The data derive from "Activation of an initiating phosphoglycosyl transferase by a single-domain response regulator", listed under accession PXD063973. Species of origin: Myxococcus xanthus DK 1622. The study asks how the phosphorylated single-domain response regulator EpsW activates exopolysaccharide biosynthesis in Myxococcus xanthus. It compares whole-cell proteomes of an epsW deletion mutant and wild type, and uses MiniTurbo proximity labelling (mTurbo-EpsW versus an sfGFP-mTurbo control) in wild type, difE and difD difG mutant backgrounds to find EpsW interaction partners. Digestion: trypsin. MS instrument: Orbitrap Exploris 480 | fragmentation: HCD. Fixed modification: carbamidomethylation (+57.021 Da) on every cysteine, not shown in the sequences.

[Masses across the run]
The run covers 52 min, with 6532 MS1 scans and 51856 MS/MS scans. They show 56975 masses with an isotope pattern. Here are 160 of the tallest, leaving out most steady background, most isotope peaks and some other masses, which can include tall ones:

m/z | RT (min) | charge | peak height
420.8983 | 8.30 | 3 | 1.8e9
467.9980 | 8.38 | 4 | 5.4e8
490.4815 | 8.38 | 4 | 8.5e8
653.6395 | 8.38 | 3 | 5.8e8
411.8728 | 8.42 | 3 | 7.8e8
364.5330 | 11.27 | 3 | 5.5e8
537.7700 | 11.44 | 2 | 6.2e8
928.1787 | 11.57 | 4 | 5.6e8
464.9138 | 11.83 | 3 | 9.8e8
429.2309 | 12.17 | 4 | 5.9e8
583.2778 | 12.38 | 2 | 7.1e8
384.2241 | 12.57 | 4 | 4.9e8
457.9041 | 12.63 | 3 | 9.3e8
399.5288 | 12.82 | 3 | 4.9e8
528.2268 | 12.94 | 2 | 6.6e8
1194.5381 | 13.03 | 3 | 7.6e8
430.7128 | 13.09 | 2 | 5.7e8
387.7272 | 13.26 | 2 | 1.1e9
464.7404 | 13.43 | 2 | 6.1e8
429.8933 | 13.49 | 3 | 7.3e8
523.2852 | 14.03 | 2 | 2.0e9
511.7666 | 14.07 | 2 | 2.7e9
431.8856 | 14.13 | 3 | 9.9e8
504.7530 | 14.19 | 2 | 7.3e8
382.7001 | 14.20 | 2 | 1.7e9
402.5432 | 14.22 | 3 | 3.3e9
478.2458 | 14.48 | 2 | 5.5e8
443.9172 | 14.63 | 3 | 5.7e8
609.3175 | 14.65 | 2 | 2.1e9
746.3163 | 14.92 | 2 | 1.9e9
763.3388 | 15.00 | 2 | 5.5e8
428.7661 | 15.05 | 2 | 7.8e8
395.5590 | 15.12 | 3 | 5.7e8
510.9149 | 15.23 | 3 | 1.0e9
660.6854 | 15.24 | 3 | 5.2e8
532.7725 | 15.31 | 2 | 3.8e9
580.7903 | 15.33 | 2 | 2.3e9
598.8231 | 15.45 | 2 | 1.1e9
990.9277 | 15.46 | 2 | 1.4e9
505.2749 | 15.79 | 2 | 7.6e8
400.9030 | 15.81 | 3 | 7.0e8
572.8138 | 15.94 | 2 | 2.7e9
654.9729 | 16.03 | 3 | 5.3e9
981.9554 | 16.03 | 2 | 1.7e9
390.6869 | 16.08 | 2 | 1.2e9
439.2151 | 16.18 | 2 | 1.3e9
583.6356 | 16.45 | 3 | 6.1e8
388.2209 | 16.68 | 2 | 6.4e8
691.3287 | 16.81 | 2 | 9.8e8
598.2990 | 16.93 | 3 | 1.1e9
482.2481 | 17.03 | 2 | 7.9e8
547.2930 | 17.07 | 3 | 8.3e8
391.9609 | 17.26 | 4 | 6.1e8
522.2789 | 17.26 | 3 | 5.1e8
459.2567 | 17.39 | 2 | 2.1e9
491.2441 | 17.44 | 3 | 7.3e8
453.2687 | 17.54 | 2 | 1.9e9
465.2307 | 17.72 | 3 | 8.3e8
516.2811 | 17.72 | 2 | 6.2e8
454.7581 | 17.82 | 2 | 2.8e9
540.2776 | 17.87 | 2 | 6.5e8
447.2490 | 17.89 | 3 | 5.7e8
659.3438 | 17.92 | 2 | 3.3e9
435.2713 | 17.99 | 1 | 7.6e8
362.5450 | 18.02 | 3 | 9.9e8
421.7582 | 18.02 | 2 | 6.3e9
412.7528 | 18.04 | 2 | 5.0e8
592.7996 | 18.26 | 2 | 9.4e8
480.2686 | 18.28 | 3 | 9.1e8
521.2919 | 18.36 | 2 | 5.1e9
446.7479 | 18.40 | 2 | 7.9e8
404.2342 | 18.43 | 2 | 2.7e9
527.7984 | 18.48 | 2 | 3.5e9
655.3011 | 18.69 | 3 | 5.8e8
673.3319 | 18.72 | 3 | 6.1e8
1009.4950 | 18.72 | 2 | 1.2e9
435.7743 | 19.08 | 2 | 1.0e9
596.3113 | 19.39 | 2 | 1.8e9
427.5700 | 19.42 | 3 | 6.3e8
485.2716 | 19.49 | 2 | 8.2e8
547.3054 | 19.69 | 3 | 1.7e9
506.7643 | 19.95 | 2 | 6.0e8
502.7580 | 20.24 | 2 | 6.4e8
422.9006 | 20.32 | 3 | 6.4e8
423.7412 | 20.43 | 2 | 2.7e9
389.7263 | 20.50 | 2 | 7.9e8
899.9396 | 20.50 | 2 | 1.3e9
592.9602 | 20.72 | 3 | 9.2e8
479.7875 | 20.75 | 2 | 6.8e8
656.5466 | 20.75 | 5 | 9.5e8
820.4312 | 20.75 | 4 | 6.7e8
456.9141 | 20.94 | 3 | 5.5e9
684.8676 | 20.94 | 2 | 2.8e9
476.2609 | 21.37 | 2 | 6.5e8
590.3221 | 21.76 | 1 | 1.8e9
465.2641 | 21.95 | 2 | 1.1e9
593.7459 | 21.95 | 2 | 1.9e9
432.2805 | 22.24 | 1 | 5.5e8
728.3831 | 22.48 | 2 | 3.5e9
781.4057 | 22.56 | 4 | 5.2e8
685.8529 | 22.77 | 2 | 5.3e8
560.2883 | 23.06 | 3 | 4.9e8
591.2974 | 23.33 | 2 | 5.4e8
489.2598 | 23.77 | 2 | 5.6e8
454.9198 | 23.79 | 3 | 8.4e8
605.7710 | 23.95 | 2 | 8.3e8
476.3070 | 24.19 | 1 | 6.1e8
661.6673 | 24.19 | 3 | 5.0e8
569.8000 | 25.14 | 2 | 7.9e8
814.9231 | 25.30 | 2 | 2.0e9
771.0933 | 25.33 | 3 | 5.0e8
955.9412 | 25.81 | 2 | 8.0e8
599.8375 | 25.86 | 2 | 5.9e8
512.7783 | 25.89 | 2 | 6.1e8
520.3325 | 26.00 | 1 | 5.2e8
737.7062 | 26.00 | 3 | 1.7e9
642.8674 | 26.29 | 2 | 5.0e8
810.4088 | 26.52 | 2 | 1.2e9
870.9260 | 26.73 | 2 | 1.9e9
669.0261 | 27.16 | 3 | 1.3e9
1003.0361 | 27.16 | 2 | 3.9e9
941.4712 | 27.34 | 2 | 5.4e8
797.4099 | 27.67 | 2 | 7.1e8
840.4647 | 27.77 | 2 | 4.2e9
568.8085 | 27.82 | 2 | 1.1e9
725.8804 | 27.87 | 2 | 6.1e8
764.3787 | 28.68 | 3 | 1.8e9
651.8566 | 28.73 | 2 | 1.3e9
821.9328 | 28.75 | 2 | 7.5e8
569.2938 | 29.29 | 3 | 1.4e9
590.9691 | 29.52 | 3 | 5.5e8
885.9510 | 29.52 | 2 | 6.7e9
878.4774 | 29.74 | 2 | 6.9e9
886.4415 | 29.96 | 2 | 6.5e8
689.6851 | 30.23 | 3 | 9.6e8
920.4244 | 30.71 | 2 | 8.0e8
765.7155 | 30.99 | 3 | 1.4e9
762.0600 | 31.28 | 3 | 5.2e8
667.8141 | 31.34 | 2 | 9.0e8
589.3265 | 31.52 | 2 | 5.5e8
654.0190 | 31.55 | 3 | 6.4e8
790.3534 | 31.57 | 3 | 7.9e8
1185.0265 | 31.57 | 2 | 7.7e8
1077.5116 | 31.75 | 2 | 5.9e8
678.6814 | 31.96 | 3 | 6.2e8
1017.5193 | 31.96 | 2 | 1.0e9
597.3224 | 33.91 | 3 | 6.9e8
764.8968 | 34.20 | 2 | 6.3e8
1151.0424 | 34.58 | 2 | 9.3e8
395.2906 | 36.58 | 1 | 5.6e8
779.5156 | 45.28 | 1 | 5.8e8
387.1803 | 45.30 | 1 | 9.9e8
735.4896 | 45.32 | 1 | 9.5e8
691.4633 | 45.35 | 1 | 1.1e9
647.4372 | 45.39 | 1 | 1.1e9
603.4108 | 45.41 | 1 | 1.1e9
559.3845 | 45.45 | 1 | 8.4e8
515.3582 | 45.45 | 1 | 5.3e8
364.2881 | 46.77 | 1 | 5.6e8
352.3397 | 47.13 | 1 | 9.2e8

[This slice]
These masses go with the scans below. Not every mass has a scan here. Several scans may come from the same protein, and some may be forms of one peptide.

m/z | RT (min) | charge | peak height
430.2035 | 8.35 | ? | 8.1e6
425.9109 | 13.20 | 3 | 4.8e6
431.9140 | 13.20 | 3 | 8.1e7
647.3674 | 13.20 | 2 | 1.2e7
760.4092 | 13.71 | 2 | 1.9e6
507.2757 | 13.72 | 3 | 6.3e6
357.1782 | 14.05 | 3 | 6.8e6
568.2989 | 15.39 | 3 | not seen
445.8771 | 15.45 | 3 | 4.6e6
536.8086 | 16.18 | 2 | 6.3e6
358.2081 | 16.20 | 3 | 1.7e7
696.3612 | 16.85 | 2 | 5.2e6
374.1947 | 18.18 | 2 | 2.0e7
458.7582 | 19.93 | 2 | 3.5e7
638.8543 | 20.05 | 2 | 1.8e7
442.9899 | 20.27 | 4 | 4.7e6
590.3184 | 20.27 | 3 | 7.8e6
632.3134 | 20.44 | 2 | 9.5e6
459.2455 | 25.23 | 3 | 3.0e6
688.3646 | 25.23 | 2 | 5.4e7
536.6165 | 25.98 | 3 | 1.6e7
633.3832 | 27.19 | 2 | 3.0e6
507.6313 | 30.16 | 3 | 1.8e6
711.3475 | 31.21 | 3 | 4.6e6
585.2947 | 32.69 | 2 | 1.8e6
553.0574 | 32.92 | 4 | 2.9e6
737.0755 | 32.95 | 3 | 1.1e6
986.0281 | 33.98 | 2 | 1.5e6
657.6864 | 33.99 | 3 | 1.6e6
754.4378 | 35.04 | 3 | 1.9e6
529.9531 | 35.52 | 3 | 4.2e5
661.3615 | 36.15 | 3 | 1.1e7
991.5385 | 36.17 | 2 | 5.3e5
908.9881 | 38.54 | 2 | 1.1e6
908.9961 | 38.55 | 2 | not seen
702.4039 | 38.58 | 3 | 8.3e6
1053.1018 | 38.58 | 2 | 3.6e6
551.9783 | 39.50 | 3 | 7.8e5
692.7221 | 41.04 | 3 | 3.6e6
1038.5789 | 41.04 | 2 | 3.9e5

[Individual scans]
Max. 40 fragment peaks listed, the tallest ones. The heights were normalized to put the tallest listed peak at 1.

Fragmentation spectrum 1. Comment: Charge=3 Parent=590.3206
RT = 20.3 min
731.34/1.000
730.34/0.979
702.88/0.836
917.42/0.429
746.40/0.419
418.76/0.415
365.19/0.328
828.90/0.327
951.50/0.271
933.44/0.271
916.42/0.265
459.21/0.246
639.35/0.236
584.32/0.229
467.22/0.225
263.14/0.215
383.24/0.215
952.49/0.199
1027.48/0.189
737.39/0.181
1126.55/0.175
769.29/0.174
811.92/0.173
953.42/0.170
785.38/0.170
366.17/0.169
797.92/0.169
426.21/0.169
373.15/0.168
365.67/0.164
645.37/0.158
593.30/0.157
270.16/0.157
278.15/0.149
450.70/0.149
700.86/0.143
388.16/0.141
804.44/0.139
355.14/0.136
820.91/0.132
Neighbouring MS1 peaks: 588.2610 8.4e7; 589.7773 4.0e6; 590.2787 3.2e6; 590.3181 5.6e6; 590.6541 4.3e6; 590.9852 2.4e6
Identified fragments:
270.16,b4++
278.15,y2
365.19,y3
383.24,b6++
418.76,b7++
467.22,y9++
584.32,p-H2O+++
593.30,y5
645.37,b12++
702.88,b13++
737.39,b14-H2O++
746.40,b14++
797.92,y15-H2O++
811.92,b15++
916.42,y9-NH3
933.44,y9
Best hit: RRPEILAPAGDLDSMK
ID confidence: strong
From: Peptidase, U32 family (MXAN_5839, Q1D047)

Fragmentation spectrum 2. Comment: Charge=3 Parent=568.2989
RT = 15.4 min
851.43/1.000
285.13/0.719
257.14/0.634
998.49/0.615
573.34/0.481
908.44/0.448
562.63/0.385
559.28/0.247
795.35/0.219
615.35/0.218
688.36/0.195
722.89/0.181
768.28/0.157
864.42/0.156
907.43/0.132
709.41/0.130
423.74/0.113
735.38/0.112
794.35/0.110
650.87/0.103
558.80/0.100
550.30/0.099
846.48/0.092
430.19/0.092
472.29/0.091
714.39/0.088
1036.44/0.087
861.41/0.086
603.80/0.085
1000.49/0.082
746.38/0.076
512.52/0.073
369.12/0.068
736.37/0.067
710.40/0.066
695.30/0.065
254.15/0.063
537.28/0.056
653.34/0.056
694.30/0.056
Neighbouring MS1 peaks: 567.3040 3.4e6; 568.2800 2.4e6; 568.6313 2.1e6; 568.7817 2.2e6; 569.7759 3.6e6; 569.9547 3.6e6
Identified fragments:
423.74,y8++
550.30,y5-NH3
562.63,p-NH3+++
615.35,y13++
709.41,y7
846.48,y8
Best hit: ALCEGLAAAHAAGVVHR
ID confidence: weak
From: non-specific serine/threonine protein kinase (MXAN_5176, Q1D1Z4), if the peptide is right

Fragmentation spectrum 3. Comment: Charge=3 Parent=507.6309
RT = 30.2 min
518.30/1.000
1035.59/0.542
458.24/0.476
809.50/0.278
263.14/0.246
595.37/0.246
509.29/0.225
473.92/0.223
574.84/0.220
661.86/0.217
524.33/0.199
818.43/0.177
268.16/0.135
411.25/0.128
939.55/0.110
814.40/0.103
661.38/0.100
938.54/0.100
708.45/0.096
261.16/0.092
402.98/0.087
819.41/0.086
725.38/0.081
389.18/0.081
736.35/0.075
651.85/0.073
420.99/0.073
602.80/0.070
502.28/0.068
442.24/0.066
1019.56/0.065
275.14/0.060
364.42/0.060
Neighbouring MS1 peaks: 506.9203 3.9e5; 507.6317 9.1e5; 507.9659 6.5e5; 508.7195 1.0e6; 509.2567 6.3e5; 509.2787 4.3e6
Identified fragments:
411.25,y3
509.29,y9-H2O++
518.30,y9++
524.33,y4
574.84,y10++
595.37,y5
708.45,y6
809.50,y7
938.54,y8
939.55,y8 isotope
1035.59,y9
Best hit: SLATLPETLALVHR
ID confidence: very strong
From: Peptidase, U32 family (MXAN_5839, Q1D047)

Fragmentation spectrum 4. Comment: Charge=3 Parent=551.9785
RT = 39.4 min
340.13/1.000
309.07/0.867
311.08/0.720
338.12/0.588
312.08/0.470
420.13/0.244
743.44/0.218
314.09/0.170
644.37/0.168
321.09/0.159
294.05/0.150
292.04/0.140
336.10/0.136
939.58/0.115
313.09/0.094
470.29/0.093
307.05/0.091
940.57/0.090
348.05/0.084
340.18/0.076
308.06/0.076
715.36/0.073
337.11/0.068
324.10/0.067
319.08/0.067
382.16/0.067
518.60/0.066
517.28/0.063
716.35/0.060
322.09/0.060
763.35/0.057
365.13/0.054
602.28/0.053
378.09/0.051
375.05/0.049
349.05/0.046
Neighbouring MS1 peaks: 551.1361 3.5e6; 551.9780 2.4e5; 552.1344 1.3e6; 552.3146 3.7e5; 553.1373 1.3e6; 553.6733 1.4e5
Identified fragments:
470.29,y8++
602.28,b5
644.37,y5
715.36,b6
743.44,y6
939.58,y8
Best hit: VFEPELPVVENILR
ID confidence: moderate
From: Peptidase, U32 family (MXAN_5839, Q1D047), if the peptide is right

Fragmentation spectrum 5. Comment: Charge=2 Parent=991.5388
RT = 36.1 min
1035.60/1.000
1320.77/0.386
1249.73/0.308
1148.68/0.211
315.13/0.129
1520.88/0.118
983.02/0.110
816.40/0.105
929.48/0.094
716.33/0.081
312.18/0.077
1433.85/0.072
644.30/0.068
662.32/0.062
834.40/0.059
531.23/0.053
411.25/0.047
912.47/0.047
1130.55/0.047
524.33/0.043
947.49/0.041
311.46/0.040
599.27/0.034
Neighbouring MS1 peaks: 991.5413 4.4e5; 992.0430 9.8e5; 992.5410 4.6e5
Compared with scan 3, this peptide measures about 461.19 Da heavier. The peaks in common include that scan's y3, y4 and y9.
Identified fragments:
312.18,y2
315.13,b3
411.25,y3
524.33,y4
531.23,b5-H2O
644.30,b6-H2O
662.32,b6
716.33,b7-NH3
816.40,b8-H2O
834.40,b8
929.48,b9-H2O
947.49,b9
983.02,p-NH3++
1035.60,y9
1148.68,y10
1249.73,y11
1320.77,y12
1433.85,y13
1520.88,y14
Best hit: AENFSLATLPETLALVHR
ID confidence: very strong
From: Peptidase, U32 family (MXAN_5839, Q1D047)

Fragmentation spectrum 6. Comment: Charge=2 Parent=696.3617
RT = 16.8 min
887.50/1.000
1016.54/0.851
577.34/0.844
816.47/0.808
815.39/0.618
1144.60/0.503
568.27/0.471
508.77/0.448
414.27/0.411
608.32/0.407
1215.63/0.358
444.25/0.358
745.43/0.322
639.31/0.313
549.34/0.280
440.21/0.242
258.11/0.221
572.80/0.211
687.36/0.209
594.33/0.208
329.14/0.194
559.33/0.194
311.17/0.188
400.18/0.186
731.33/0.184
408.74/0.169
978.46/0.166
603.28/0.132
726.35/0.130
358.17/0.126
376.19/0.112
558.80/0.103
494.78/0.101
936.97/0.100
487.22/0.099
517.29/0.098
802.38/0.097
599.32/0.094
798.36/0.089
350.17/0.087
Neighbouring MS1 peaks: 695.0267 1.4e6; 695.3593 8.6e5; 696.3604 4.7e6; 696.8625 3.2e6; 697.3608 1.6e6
Identified fragments:
258.11,internal EQ
311.17,internal PAAA
329.14,internal AEQ
350.17,internal SVY
358.17,y4-H2O
376.19,y4
400.18,internal AAEQ
408.74,b8++
414.27,b4
440.21,internal PAAAE
444.25,b9++
487.22,y5-H2O
508.77,b10++
549.34,a5
559.33,b5-H2O
568.27,internal PAAAEQ
572.80,b11++
577.34,b5
599.32,b12-H2O++
608.32,b12++
687.36,p-H2O++
745.43,b7
798.36,y9-NH3
815.39,y9
816.47,b8
887.50,b9
978.46,y10
1016.54,b10
1144.60,b11
1215.63,b12
Best hit: KVSVYPAAAEQASA
ID confidence: very strong
From: Large ribosomal subunit protein bL27 (rpmA, Q1DC96)

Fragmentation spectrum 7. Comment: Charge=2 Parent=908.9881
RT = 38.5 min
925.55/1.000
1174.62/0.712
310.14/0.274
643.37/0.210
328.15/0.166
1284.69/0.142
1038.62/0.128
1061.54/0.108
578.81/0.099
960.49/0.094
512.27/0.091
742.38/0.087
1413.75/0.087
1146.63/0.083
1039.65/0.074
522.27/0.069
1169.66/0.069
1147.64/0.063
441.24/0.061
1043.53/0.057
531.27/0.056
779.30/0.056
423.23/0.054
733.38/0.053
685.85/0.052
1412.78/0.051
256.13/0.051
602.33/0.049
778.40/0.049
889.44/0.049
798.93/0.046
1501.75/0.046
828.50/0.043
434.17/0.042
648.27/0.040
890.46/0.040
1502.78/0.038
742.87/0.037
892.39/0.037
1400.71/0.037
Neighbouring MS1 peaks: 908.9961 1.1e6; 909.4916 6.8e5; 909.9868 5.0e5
Identified fragments:
310.14,internal PET-H2O
328.15,internal PET
441.24,internal TLPE
512.27,internal PETLA
522.27,b10-H2O++
531.27,b10++
578.81,b11-H2O++
643.37,y6
742.38,b14-H2O++
742.87,b14-NH3++
798.93,b15-H2O++
960.49,b9
1043.53,b10-H2O
1061.54,b10
1146.63,a11
1174.62,b11
1400.71,b13
1501.75,b14
Best hit: ARAENFSLATLPETLAL
ID confidence: strong
From: Peptidase, U32 family (MXAN_5839, Q1D047)

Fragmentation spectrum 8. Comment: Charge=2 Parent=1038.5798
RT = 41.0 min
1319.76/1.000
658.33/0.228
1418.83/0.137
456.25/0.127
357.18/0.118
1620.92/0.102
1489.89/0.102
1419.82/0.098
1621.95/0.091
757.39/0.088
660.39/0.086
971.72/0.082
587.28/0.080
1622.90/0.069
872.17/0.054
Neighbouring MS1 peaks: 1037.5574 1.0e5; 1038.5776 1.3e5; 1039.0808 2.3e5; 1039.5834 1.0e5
Identified fragments:
357.18,b4
456.25,b5
587.28,b6
658.33,b7
660.39,y12++
757.39,b8
1319.76,y12
1418.83,y13
1489.89,y14
1620.92,y15
Best hit: DLAGVMAVPQLVEIGVHSLK
ID confidence: strong
From: Peptidase, U32 family (MXAN_5839, Q1D047)

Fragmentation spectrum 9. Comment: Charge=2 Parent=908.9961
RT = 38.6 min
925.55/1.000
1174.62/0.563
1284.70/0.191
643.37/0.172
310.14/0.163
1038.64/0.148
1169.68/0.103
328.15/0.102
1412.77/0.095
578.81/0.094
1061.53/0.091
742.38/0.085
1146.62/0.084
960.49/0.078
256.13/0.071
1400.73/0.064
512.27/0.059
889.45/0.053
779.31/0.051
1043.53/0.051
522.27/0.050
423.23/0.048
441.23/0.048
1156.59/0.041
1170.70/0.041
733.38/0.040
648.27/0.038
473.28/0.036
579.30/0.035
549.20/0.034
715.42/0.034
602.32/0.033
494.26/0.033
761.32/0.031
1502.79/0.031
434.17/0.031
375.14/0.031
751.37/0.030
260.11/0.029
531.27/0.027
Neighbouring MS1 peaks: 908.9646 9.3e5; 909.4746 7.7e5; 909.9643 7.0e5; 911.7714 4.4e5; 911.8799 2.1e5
The same precursor as scan 7 and at about the same time. Recurring here: that scan's b9, b10, b10++, b11, b13 and y6.
Identified fragments:
310.14,internal PET-H2O
328.15,internal PET
441.23,internal TLPE
512.27,internal PETLA
522.27,b10-H2O++
531.27,b10++
578.81,b11-H2O++
579.30,b11-NH3++
643.37,y6
742.38,b14-H2O++
751.37,b14++
889.45,b8
960.49,b9
1043.53,b10-H2O
1061.53,b10
1146.62,a11
1156.59,b11-H2O
1174.62,b11
1400.73,b13
Best hit: ARAENFSLATLPETLAL
ID confidence: strong
From: Peptidase, U32 family (MXAN_5839, Q1D047)

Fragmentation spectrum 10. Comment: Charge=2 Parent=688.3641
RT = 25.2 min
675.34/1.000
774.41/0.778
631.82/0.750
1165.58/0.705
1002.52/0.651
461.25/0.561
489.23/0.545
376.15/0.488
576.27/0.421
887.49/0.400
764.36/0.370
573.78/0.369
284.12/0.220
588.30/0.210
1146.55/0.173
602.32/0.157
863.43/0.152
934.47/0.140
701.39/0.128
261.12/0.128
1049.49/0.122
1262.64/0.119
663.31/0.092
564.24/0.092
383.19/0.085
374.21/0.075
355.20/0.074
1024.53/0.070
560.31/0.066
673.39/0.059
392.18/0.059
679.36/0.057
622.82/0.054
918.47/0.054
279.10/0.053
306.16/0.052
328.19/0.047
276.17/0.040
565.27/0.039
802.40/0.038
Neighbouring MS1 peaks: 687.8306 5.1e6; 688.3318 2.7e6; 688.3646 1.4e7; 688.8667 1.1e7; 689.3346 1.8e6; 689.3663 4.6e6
Identified fragments:
261.12,internal PY
276.17,y2
279.10,internal YD
328.19,internal DLV
374.21,b3
376.15,internal PYD
392.18,internal YDL
461.25,y4
489.23,b4
576.27,y5
588.30,internal PYDLV
602.32,b5
622.82,y11-H2O++
631.82,y11++
673.39,a6
675.34,y6
679.36,p-H2O++
701.39,b6
774.41,y7
887.49,y8
1002.52,y9
1165.58,y10
1262.64,y11
Best hit: LPYDLVVDGQTR
ID confidence: very strong
From: Peptidase, U32 family (MXAN_5839, Q1D047)

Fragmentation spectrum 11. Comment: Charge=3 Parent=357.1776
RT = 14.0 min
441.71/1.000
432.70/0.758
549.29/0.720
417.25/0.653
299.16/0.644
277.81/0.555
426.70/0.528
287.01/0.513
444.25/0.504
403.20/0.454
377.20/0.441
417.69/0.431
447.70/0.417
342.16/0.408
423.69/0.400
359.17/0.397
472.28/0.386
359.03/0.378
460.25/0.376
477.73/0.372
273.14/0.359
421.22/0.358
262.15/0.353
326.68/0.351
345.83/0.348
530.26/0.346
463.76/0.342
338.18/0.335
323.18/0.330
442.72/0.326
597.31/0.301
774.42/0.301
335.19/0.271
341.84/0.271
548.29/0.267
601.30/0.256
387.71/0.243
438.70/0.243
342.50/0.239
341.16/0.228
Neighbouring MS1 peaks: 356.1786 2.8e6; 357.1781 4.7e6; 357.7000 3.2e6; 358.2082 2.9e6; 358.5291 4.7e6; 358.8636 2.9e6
Identified fragments:
299.16,y5++
377.20,y7++
442.72,y8++
460.25,y4
597.31,y5
Best hit: NAMGVHLDGR
ID confidence: moderate
From: Metallophosphoesterase (MXAN_2977, Q1D837), if the peptide is right

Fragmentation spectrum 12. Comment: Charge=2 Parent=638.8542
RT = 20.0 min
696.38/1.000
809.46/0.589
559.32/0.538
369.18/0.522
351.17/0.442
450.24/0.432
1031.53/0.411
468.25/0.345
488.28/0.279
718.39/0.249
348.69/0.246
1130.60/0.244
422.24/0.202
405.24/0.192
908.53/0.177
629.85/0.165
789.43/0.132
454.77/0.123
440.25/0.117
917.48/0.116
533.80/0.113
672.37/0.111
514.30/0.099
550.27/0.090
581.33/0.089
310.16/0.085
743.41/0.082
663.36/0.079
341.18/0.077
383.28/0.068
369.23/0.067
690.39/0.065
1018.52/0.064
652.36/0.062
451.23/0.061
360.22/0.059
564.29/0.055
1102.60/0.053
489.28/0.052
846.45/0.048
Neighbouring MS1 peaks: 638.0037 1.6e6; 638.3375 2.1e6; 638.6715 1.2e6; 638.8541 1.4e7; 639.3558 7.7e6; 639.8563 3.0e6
Identified fragments:
341.18,a4
348.69,y7++
351.17,b4-H2O
360.22,y3
369.18,b4
405.24,y8++
440.25,a5
450.24,b5-H2O
454.77,y9++
468.25,b5
488.28,y5
533.80,y11++
559.32,y6
581.33,b6
629.85,p-H2O++
690.39,a7
696.38,y7
718.39,b7
789.43,b8
809.46,y8
846.45,b9
908.53,y9
917.48,b10
1031.53,b11
1102.60,a12
1130.60,b12
Best hit: [-17.0265]-QVGTVIHAGANVK
ID confidence: very strong
From: Large ribosomal subunit protein bL27 (rpmA, Q1DC96)

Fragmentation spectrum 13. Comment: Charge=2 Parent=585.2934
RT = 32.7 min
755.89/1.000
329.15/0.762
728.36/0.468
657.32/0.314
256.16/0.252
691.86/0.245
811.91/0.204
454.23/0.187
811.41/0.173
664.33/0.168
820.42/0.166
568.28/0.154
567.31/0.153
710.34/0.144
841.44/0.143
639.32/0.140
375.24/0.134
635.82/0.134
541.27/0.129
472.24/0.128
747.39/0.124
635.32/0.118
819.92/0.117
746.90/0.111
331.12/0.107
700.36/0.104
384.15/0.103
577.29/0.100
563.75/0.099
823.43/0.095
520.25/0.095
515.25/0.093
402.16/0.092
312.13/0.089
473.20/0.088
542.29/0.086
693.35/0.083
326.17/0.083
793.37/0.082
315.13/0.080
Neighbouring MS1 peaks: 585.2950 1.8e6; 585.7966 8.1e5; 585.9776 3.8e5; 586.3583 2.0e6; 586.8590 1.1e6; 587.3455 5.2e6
Identified fragments:
256.16,b3
329.15,y2
331.12,internal SGAD
542.29,b7
639.32,b8-H2O
657.32,b8
700.36,a9
710.34,b9-H2O
728.36,b9
823.43,b10-H2O
841.44,b10
Best hit: AALASGADAIYF
ID confidence: moderate
From: Peptidase, U32 family (MXAN_5839, Q1D047), if the peptide is right

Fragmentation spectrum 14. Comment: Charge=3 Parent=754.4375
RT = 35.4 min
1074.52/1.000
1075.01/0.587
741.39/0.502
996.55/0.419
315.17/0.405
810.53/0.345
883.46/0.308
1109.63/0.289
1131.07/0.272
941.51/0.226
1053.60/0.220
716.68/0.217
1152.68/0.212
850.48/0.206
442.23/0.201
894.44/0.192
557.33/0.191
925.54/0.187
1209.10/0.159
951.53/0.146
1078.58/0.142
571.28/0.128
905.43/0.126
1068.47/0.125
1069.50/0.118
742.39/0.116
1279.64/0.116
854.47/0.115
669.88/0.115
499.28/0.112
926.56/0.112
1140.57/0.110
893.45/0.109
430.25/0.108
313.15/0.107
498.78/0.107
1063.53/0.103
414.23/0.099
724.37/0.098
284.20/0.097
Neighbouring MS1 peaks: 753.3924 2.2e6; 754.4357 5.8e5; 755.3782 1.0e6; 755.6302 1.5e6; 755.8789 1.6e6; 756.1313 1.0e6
Identified fragments:
284.20,internal ALV
442.23,b9++
498.78,b10++
499.28,b10++ isotope
810.53,y8
883.46,b9
925.54,y9
996.55,b10
1053.60,y10
1109.63,b11
1152.68,y11
Best hit: RIAEAGVDALIVQDPAIALVAR
ID confidence: strong
From: Peptidase, U32 family (MXAN_5839, Q1D047)

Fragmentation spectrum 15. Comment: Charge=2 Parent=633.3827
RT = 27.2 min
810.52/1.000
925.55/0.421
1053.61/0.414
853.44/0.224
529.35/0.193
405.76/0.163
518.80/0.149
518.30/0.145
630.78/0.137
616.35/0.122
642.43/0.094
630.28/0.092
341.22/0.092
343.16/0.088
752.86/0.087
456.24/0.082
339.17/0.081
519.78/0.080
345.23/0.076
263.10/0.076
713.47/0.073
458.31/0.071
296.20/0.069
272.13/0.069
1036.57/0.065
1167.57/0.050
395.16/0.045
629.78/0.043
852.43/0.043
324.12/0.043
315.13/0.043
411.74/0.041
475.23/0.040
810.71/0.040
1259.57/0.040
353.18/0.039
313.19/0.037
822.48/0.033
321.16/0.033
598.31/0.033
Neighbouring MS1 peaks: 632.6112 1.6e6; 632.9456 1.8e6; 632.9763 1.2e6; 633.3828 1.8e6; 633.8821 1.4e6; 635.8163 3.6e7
Against scan 14, this peptide measures about 995.54 Da lighter. The peaks in common include scan 14's y8, y9 and y10.
Identified fragments:
341.22,b3
343.16,internal VQD
345.23,y3
405.76,y8++
456.24,b4
458.31,y4
518.30,y10-H2O++
518.80,y10-H2O++ isotope
529.35,y5
642.43,y6
713.47,y7
810.52,y8
925.55,y9
1036.57,y10-NH3
1053.61,y10
Best hit: IVQDPAIALVAR
ID confidence: very strong
From: Peptidase, U32 family (MXAN_5839, Q1D047)

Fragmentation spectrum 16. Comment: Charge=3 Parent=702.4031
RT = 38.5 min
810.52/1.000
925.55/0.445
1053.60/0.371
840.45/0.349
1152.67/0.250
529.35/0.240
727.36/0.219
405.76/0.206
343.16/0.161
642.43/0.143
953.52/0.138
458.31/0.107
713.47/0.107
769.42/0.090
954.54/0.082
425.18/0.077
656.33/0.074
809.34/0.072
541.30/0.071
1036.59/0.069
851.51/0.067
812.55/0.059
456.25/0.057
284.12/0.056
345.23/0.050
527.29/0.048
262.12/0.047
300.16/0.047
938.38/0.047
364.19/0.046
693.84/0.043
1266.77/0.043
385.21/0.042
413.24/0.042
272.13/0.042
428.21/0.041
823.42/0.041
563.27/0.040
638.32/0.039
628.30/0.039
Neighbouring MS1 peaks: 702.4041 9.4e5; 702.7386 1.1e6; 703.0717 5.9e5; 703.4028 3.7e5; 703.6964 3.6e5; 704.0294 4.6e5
Against scan 14, the neutral mass is about 156.10 Da lighter. The peaks in common include scan 14's y8, y9, y10 and y11. Moved by the same mass: that scan's b9 to 727.36 (b8 here), b10 to 840.45 (b9 here), b11 to 953.52 (b10 here).
Identified fragments:
272.13,internal AEA
284.12,internal DPA
300.16,internal DAL
343.16,internal VQD
345.23,y3
385.21,b4
405.76,y8++
456.25,internal IVQD
458.31,y4
529.35,y5
541.30,b6
638.32,b7-H2O
642.43,y6
656.33,b7
713.47,y7
727.36,b8
810.52,y8
840.45,b9
925.55,y9
953.52,b10
1036.59,y10-NH3
1053.60,y10
1152.67,y11
Best hit: IAEAGVDALIVQDPAIALVAR
ID confidence: very strong
From: Peptidase, U32 family (MXAN_5839, Q1D047)

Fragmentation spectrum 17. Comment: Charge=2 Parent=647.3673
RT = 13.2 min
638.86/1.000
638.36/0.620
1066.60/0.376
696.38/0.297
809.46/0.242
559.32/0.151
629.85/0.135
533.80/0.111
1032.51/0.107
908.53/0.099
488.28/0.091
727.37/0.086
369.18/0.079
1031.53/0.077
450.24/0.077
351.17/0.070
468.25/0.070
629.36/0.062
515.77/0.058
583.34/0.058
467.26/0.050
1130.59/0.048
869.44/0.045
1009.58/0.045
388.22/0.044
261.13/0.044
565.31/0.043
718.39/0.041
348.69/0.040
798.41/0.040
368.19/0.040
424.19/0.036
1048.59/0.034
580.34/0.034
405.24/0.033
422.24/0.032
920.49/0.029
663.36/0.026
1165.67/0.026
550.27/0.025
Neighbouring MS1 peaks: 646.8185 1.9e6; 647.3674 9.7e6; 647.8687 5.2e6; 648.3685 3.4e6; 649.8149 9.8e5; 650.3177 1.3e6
Against scan 12, this peptide measures about 17.03 Da heavier. The peaks in common include that scan's y5, y6, y7, y7++, y8, y8++, y9 and y11++.
Identified fragments:
348.69,y7++
368.19,b4-H2O
369.18,b4-NH3
405.24,y8++
467.26,b5-H2O
468.25,b5-NH3
488.28,y5
515.77,b11-H2O++
533.80,y11++
559.32,y6
565.31,b12-H2O++
580.34,b6-H2O
583.34,y12++
638.36,p-H2O++
638.86,p-NH3++
696.38,y7
718.39,b7-NH3
809.46,y8
908.53,y9
1009.58,y10
1031.53,b11-NH3
1048.59,y11-H2O
1066.60,y11
1130.59,b12-NH3
1165.67,y12
Best hit: QVGTVIHAGANVK
ID confidence: very strong
From: Large ribosomal subunit protein bL27 (rpmA, Q1DC96)
Probable second peptide in the scan: M[+15.9949]IYAAPNQPGSK/2 at m/z 646.82, with b2 261.13, y4 388.22, b3 424.19, y7 727.37, y8 798.41, y9 869.44, y10 1032.51

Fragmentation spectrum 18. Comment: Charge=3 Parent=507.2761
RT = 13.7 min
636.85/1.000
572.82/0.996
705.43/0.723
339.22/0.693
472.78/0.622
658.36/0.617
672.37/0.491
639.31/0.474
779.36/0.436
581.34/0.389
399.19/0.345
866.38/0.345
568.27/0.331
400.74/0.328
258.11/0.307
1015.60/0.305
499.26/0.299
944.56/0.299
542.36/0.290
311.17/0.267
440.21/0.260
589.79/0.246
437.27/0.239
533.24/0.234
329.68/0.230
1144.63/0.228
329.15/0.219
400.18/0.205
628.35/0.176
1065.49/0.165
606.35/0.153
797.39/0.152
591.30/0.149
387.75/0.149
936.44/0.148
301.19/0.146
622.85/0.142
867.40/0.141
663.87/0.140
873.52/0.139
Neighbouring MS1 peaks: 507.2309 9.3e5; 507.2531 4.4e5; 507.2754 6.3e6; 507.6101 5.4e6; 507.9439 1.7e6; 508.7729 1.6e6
Against scan 6, the neutral mass is about 128.10 Da heavier. Shifted by that mass, divided by the ion's charge: that scan's b4 to 542.36 (b5 here), b5 to 705.43 (b6 here), b7 to 873.52 (b8 here), b8 to 944.56 (b9 here), b8++ to 472.78 (b9++ here).
Identified fragments:
258.11,internal EQ
311.17,internal PAAA
329.15,internal AEQ
400.18,internal AAEQ
437.27,b8++
440.21,internal PAAAE
472.78,b9++
542.36,b5
568.27,internal PAAAEQ
572.82,b11++
636.85,b12++
672.37,b13++
705.43,b6
797.39,y9-H2O
873.52,b8
944.56,b9
1015.60,b10
1144.63,b11
Best hit: KKVSVYPAAAEQASA
ID confidence: very strong
From: Large ribosomal subunit protein bL27 (rpmA, Q1DC96)

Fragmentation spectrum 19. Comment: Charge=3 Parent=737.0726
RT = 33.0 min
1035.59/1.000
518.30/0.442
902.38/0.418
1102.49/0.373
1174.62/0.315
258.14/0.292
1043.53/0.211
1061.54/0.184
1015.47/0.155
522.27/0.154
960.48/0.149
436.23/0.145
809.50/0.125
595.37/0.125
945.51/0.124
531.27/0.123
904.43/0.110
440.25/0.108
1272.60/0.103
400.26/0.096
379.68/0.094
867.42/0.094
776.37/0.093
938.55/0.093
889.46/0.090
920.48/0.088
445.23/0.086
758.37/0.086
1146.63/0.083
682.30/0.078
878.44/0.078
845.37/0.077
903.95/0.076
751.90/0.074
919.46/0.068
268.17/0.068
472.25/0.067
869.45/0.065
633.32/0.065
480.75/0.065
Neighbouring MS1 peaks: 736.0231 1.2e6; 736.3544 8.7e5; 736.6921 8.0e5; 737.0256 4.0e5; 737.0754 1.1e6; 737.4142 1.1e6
Against scan 5, this peptide measures about 227.13 Da heavier. Recurring here: scan 5's y9. Shifted by that mass: scan 5's b6 to 889.46 (b8 here), b8 to 1061.54 (b10 here), b9 to 1174.62 (b11 here).
Identified fragments:
379.68,b7-H2O++
436.23,b8-H2O++
445.23,b8++
480.75,b9++
518.30,y9++
522.27,b10-H2O++
531.27,b10++
595.37,y5
776.37,b7
809.50,y7
889.46,b8
1035.59,y9
1043.53,b10-H2O
1061.54,b10
1146.63,a11
1174.62,b11
Best hit: ARAENFSLATLPETLALVHR
ID confidence: strong
From: Peptidase, U32 family (MXAN_5839, Q1D047)

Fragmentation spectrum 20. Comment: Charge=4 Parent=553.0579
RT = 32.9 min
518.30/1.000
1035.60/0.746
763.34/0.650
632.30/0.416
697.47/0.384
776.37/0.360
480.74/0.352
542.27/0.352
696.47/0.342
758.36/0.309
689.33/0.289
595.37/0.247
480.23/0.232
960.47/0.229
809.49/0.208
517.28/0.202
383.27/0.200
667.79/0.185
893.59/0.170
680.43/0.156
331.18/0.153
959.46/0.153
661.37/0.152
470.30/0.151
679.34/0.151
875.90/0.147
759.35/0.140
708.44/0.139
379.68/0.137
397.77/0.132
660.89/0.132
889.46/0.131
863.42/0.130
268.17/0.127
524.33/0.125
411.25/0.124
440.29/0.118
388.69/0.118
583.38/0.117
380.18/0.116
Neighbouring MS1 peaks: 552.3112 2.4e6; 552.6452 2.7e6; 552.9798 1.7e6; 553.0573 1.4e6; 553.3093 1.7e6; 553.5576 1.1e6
The same neutral mass as scan 19, in a different charge state and at about the same time. Shared peaks include that scan's b7, b8, y5, y7, y9 and y9++.
Identified fragments:
379.68,b7-H2O++
380.18,b7-NH3++
388.69,b7++
411.25,y3
518.30,y9++
524.33,y4
542.27,b5
595.37,y5
660.89,y12++
661.37,y18+++
689.33,b6
708.44,y6
758.36,b7-H2O
759.35,b7-NH3
776.37,b7
809.49,y7
889.46,b8
1035.60,y9
Best hit: ARAENFSLATLPETLALVHR
ID confidence: very strong
From: Peptidase, U32 family (MXAN_5839, Q1D047)
Probable second peptide in the scan: LLKDLLPVMDNLDR/3 at m/z 552.31, with b4 470.30, y4 517.28, b5 583.38, y5 632.30, b6 696.47, y6 763.34, y8 959.46

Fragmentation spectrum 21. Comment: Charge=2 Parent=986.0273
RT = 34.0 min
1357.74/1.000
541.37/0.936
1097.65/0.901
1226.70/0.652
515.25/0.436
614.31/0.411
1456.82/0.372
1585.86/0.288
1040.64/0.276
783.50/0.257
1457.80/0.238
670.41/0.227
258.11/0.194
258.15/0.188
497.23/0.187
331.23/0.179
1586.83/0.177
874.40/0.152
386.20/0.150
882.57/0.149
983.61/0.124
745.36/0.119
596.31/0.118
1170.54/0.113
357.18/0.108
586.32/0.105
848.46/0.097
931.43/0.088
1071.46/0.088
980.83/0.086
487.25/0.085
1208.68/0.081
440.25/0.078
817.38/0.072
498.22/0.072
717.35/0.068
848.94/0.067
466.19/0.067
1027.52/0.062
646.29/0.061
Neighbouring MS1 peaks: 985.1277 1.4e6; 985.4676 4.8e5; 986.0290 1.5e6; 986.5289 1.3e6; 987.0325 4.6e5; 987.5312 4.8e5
Identified fragments:
258.11,internal QE
258.15,b3
331.23,y3
357.18,internal QEV
386.20,b4
487.25,a5
497.23,b5-H2O
498.22,b5-NH3
515.25,b5
541.37,y5
586.32,a6
596.31,b6-H2O
614.31,b6
670.41,y6
745.36,b7
783.50,y7
848.46,y16-H2O++
848.94,y16-NH3++
874.40,b8
882.57,y8
931.43,b9
983.61,y9
1040.64,y10
1097.65,y11
1170.54,b12-H2O
1208.68,y12-H2O
1226.70,y12
1357.74,y13
1456.82,y14
1585.86,y15
Best hit: SGIQEVMEGGTVLEPIIAK
ID confidence: very strong
From: DNA-binding response regulator, LuxR family (MXAN_3711, Q1D626)

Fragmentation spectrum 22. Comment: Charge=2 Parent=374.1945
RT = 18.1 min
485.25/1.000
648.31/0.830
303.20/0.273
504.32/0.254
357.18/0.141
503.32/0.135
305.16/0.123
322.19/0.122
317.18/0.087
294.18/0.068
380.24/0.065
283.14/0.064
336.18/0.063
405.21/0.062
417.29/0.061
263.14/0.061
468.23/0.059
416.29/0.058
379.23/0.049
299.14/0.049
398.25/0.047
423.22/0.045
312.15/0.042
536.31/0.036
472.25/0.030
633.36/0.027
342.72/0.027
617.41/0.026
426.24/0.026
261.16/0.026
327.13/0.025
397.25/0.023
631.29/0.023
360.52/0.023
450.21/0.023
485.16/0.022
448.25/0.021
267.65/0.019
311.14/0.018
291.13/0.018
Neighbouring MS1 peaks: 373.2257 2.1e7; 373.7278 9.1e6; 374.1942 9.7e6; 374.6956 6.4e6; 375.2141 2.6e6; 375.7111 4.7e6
Identified fragments: -
Best hit: no reliable match

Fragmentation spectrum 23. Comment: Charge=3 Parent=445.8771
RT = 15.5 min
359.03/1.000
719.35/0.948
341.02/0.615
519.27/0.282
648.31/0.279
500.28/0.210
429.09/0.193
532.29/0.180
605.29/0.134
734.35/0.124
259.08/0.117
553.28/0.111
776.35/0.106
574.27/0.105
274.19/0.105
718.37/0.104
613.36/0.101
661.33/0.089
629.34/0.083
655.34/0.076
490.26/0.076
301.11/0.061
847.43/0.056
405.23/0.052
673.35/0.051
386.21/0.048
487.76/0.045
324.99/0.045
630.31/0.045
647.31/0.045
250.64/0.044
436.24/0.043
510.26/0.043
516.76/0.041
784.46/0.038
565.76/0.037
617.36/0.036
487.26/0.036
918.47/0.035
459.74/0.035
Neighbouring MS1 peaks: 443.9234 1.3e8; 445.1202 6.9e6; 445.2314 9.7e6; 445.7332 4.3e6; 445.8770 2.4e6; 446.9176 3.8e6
Identified fragments:
459.74,y8++
510.26,y4
516.76,y9++
565.76,y10-NH3++
574.27,y10++
647.31,y5
734.35,y6
847.43,y7
918.47,y8
Best hit: STDNALSHFESK
ID confidence: strong
From: Peptidase, M20 (Glutamate carboxypeptidase) family (MXAN_6011, Q1CZM7)

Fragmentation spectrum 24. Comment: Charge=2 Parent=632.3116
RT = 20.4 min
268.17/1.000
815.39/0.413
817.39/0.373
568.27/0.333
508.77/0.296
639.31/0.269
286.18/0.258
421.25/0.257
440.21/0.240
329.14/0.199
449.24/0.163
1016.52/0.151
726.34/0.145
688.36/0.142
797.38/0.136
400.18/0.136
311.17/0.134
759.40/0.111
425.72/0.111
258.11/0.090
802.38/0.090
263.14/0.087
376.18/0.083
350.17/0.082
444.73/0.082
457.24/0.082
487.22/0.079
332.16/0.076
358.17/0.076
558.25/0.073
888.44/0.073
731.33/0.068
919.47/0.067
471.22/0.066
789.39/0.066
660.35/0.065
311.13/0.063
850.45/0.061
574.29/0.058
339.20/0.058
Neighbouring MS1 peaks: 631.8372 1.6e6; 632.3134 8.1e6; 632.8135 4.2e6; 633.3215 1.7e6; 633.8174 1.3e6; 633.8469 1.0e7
Compared with scan 6, this peptide measures about 128.10 Da lighter. The peaks in common include that scan's y4 and y9. Shifted by that mass: that scan's b4 to 286.18 (b3 here), b5 to 449.24 (b4 here), b8 to 688.36 (b7 here), b9 to 759.40 (b8 here), b10 to 888.44 (b9 here).
Identified fragments:
258.11,internal EQ
263.14,internal VY
268.17,b3-H2O
286.18,b3
311.13,internal AEQ-H2O
311.17,internal PAAA
329.14,internal AEQ
332.16,internal YPA
350.17,internal SVY
358.17,y4-H2O
376.18,y4
400.18,internal AAEQ
421.25,a4
440.21,internal PAAAE
449.24,b4
487.22,y5-H2O
558.25,y6-H2O
568.27,internal PAAAEQ
688.36,b7
759.40,b8
797.38,y9-H2O
815.39,y9
888.44,b9
1016.52,b10
Best hit: VSVYPAAAEQASA
ID confidence: very strong
From: Large ribosomal subunit protein bL27 (rpmA, Q1DC96)

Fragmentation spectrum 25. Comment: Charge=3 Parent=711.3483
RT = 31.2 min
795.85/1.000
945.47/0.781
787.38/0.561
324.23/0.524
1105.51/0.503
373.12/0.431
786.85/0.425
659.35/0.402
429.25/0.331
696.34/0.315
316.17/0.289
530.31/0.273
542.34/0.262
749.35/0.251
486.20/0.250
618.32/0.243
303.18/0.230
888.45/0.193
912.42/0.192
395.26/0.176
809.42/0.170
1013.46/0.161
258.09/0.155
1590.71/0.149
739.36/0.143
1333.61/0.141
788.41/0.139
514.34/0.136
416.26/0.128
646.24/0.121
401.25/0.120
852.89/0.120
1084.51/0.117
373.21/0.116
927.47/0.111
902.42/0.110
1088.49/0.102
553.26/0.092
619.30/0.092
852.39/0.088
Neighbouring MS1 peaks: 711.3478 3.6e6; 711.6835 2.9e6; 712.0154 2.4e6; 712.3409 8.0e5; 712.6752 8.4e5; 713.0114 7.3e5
Identified fragments: -
Best hit: none found

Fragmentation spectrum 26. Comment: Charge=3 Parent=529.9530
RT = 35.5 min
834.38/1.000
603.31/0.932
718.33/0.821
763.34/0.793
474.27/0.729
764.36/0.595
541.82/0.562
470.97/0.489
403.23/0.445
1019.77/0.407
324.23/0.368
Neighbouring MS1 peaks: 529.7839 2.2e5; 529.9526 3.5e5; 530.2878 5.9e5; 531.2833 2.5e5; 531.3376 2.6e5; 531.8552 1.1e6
Identified fragments:
403.23,y3
474.27,y4
603.31,y5
763.34,y6
834.38,y7
Best hit: TLLEALIACEAVER
ID confidence: strong
From: O-methyltransferase (MXAN_6628, Q1CXX7)

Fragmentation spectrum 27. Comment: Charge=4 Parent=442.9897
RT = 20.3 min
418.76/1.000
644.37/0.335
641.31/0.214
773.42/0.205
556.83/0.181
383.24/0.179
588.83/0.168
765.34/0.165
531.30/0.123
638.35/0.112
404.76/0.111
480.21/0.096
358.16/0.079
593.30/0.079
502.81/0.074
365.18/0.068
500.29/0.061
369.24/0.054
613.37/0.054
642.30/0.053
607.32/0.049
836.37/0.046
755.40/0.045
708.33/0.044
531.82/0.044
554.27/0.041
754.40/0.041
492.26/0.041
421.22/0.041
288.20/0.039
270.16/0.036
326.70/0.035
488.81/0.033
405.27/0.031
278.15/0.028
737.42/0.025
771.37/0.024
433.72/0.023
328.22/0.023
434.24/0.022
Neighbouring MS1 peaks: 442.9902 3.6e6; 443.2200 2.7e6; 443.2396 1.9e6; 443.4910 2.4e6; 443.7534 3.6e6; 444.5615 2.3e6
The same neutral mass as scan 1, at another charge and at about the same time. Shared peaks include that scan's b4++, b6++, b7++, y2, y3 and y5.
Identified fragments:
270.16,b4++
278.15,y2
326.70,b5++
365.18,y3
383.24,b6++
418.76,b7++
480.21,y4
502.81,b9++
588.83,b11++
593.30,y5
607.32,y12-NH3++
708.33,y6
765.34,y7
836.37,y8
Best hit: RRPEILAPAGDLDSMK
ID confidence: very strong
From: Peptidase, U32 family (MXAN_5839, Q1D047)

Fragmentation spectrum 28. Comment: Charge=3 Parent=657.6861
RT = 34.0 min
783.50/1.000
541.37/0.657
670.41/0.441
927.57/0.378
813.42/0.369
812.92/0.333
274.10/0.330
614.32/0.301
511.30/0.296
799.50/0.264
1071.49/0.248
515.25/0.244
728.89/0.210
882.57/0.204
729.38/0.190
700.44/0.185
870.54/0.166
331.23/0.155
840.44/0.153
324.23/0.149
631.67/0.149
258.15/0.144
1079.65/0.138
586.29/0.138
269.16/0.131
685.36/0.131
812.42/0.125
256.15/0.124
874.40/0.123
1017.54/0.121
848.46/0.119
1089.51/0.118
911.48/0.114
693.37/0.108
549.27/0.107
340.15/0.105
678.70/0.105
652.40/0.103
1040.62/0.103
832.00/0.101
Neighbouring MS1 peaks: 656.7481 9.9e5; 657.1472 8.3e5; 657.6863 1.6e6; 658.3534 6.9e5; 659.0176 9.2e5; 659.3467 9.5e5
Same neutral mass as scan 21, in a different charge state and at about the same time. The peaks in common include that scan's b5, b6, b8, y3, y5, y6, y7 and y8.
Identified fragments:
258.15,b3
324.23,internal PII
331.23,y3
515.25,b5
541.37,y5
614.32,b6
652.40,y6-H2O
670.41,y6
783.50,y7
848.46,y16-H2O++
874.40,b8
882.57,y8
1079.65,y11-H2O
Best hit: SGIQEVMEGGTVLEPIIAK
ID confidence: very strong
From: DNA-binding response regulator, LuxR family (MXAN_3711, Q1D626)

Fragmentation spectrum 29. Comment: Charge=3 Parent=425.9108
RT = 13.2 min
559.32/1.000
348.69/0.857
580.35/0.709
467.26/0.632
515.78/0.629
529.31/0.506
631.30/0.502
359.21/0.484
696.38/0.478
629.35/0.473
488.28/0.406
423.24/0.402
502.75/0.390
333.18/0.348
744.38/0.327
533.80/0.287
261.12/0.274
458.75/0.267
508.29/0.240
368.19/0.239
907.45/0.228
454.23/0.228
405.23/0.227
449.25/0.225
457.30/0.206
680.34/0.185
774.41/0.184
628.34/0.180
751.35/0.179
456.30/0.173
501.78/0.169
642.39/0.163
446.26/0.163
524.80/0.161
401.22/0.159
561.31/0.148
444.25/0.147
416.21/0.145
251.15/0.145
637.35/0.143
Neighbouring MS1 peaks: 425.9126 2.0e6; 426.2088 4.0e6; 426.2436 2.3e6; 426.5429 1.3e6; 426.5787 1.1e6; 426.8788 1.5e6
Compared with scan 17, this peptide measures about 18.01 Da lighter. Shared peaks include scan 17's y5, y6, y7, y7++ and y8++. Moved by the same mass, divided by the ion's charge: scan 17's y11++ to 524.80.
Identified fragments:
251.15,internal IH
348.69,y7++
359.21,b7++
368.19,b4
405.23,y8++
423.24,b9++
449.25,b5-H2O
458.75,b10++
467.26,b5
488.28,y5
515.78,b11++
524.80,y11++
559.32,y6
580.35,b6
696.38,y7
Best hit: QVGT[-18.0106]VIHAGANVK
ID confidence: moderate
From: Large ribosomal subunit protein bL27 (rpmA, Q1DC96), if the peptide is right

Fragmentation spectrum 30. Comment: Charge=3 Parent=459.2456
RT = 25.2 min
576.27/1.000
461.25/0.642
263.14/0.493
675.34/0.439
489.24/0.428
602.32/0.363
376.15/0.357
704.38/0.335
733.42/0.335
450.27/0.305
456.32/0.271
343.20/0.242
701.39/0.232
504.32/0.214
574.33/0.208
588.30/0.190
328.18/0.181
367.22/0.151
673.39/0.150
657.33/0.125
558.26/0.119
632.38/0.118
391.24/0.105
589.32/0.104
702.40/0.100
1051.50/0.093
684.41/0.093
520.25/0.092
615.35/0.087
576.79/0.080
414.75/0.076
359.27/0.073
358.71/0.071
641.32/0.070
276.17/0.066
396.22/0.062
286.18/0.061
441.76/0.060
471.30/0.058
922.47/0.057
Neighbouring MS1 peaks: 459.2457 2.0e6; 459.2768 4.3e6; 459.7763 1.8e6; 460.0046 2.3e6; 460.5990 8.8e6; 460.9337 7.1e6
Same neutral mass as scan 10, in a different charge state and at about the same time. Shared peaks include that scan's b4, b5, b6, y2, y4, y5 and y6.
Identified fragments:
276.17,y2
376.15,internal PYD
461.25,y4
489.24,b4
558.26,y5-H2O
574.33,a5
576.27,y5
588.30,internal PYDLV
602.32,b5
657.33,y6-H2O
673.39,a6
675.34,y6
701.39,b6
Best hit: LPYDLVVDGQTR
ID confidence: very strong
From: Peptidase, U32 family (MXAN_5839, Q1D047)

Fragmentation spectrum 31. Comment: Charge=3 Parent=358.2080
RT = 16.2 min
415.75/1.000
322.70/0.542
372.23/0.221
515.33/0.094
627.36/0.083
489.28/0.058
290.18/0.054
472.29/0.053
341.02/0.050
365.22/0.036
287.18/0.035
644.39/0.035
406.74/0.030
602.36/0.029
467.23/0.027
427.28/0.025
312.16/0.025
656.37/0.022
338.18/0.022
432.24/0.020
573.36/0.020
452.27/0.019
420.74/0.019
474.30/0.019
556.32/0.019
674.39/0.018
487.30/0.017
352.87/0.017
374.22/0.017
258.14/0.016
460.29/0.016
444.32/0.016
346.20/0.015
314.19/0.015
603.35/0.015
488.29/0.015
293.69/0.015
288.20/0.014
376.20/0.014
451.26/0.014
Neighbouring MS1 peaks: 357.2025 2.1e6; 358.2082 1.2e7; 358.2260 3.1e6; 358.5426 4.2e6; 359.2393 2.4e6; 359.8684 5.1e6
Identified fragments:
287.18,y4++
312.16,b3-H2O
322.70,y5++
372.23,y6++
406.74,y7-H2O++
415.75,y7++
427.28,y3-NH3
472.29,y8++
556.32,y4-NH3
627.36,y5-NH3
644.39,y5
Best hit: ELSVAEIRR
ID confidence: very strong
From: Peptidase, U32 family (MXAN_5839, Q1D047)

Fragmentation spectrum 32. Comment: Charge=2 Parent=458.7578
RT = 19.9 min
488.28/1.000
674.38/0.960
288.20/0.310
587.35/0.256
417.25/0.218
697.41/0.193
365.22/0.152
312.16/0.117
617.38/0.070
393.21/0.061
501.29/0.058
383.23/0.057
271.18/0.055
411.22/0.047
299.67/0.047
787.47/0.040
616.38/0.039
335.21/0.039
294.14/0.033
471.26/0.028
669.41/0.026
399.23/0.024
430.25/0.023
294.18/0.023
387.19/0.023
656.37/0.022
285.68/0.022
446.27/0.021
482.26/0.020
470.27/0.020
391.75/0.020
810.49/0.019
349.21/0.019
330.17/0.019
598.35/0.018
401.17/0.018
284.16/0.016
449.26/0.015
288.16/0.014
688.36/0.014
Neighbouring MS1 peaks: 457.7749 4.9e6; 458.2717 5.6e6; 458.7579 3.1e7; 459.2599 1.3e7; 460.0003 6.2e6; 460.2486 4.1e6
Identified fragments:
271.18,y2-NH3
288.20,y2
294.18,y5++
312.16,b3-H2O
330.17,b3
387.19,internal SVAE
399.23,y3-H2O
411.22,b4-H2O
417.25,y3
470.27,y4-H2O
471.26,y4-NH3
482.26,b5-H2O
488.28,y4
587.35,y5
656.37,y6-H2O
674.38,y6
787.47,y7
Best hit: ELSVAEIR
ID confidence: very strong
From: Peptidase, U32 family (MXAN_5839, Q1D047)

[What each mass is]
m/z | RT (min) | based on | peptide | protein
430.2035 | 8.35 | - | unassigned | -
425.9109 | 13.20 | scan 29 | QVGT[-18.0106]VIHAGANVK (uncertain) | rpmA, if the peptide is right
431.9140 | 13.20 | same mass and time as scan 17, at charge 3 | QVGTVIHAGANVK | rpmA
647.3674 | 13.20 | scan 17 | QVGTVIHAGANVK | rpmA
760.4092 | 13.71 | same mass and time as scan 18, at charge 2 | KKVSVYPAAAEQASA | rpmA
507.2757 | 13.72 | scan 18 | KKVSVYPAAAEQASA | rpmA
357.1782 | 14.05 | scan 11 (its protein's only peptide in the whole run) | NAMGVHLDGR (uncertain) | Metallophosphoesterase (Q1D837), if the peptide is right (rests on one peptide)
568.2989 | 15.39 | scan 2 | ALCEGLAAAHAAGVVHR (uncertain) | non-specific serine/threonine protein kinase (Q1D1Z4), if the peptide is right
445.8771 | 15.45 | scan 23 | STDNALSHFESK | Peptidase, M20 (Glutamate carboxypeptidase) family (Q1CZM7)
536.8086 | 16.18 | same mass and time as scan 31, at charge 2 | ELSVAEIRR | Peptidase, U32 family (Q1D047)
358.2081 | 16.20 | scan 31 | ELSVAEIRR | Peptidase, U32 family (Q1D047)
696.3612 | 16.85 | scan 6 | KVSVYPAAAEQASA | rpmA
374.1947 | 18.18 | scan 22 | unassigned | -
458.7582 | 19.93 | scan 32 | ELSVAEIR | Peptidase, U32 family (Q1D047)
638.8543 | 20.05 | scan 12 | [-17.0265]-QVGTVIHAGANVK | rpmA
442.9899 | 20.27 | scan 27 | RRPEILAPAGDLDSMK | Peptidase, U32 family (Q1D047)
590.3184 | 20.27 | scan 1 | RRPEILAPAGDLDSMK | Peptidase, U32 family (Q1D047)
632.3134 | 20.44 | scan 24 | VSVYPAAAEQASA | rpmA
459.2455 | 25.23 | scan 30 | LPYDLVVDGQTR | Peptidase, U32 family (Q1D047)
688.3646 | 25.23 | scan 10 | LPYDLVVDGQTR | Peptidase, U32 family (Q1D047)
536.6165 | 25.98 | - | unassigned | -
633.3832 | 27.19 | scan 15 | IVQDPAIALVAR | Peptidase, U32 family (Q1D047)
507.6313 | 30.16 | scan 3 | SLATLPETLALVHR | Peptidase, U32 family (Q1D047)
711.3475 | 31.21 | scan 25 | unassigned | -
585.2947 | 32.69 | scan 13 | AALASGADAIYF (uncertain) | Peptidase, U32 family (Q1D047), if the peptide is right
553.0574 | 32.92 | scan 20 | ARAENFSLATLPETLALVHR | Peptidase, U32 family (Q1D047)
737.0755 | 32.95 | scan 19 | ARAENFSLATLPETLALVHR | Peptidase, U32 family (Q1D047)
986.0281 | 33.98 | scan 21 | SGIQEVMEGGTVLEPIIAK | DNA-binding response regulator, LuxR family (Q1D626)
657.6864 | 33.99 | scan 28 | SGIQEVMEGGTVLEPIIAK | DNA-binding response regulator, LuxR family (Q1D626)
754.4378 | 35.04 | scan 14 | RIAEAGVDALIVQDPAIALVAR | Peptidase, U32 family (Q1D047)
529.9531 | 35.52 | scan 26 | TLLEALIACEAVER | O-methyltransferase (Q1CXX7)
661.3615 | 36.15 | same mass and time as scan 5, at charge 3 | AENFSLATLPETLALVHR | Peptidase, U32 family (Q1D047)
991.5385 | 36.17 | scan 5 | AENFSLATLPETLALVHR | Peptidase, U32 family (Q1D047)
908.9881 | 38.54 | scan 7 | ARAENFSLATLPETLAL | Peptidase, U32 family (Q1D047)
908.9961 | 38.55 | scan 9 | ARAENFSLATLPETLAL | Peptidase, U32 family (Q1D047)
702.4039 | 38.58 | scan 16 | IAEAGVDALIVQDPAIALVAR | Peptidase, U32 family (Q1D047)
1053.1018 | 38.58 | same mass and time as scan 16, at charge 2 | IAEAGVDALIVQDPAIALVAR | Peptidase, U32 family (Q1D047)
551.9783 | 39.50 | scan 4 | VFEPELPVVENILR (uncertain) | Peptidase, U32 family (Q1D047), if the peptide is right
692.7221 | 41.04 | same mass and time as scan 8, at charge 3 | DLAGVMAVPQLVEIGVHSLK | Peptidase, U32 family (Q1D047)
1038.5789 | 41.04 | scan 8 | DLAGVMAVPQLVEIGVHSLK | Peptidase, U32 family (Q1D047)

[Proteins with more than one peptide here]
- Scans 1, 3, 5, 7, 8, 9, 10, 14, 15, 16, 19, 20, 27, 30, 31 and 32: 12 peptides of Peptidase, U32 family (MXAN_5839, Q1D047). These scans cover residues 4-19, 41-60, 87-108, 146-154, 201-212 and 225-244 of its 878 residues. Scans 4 and 13 may belong here too.
- Scans 6, 12, 17, 18 and 24: 4 peptides of Large ribosomal subunit protein bL27 (rpmA, Q1DC96). These scans cover residues 40-52 and 77-91 of its 91 residues. Scan 29 may belong here too.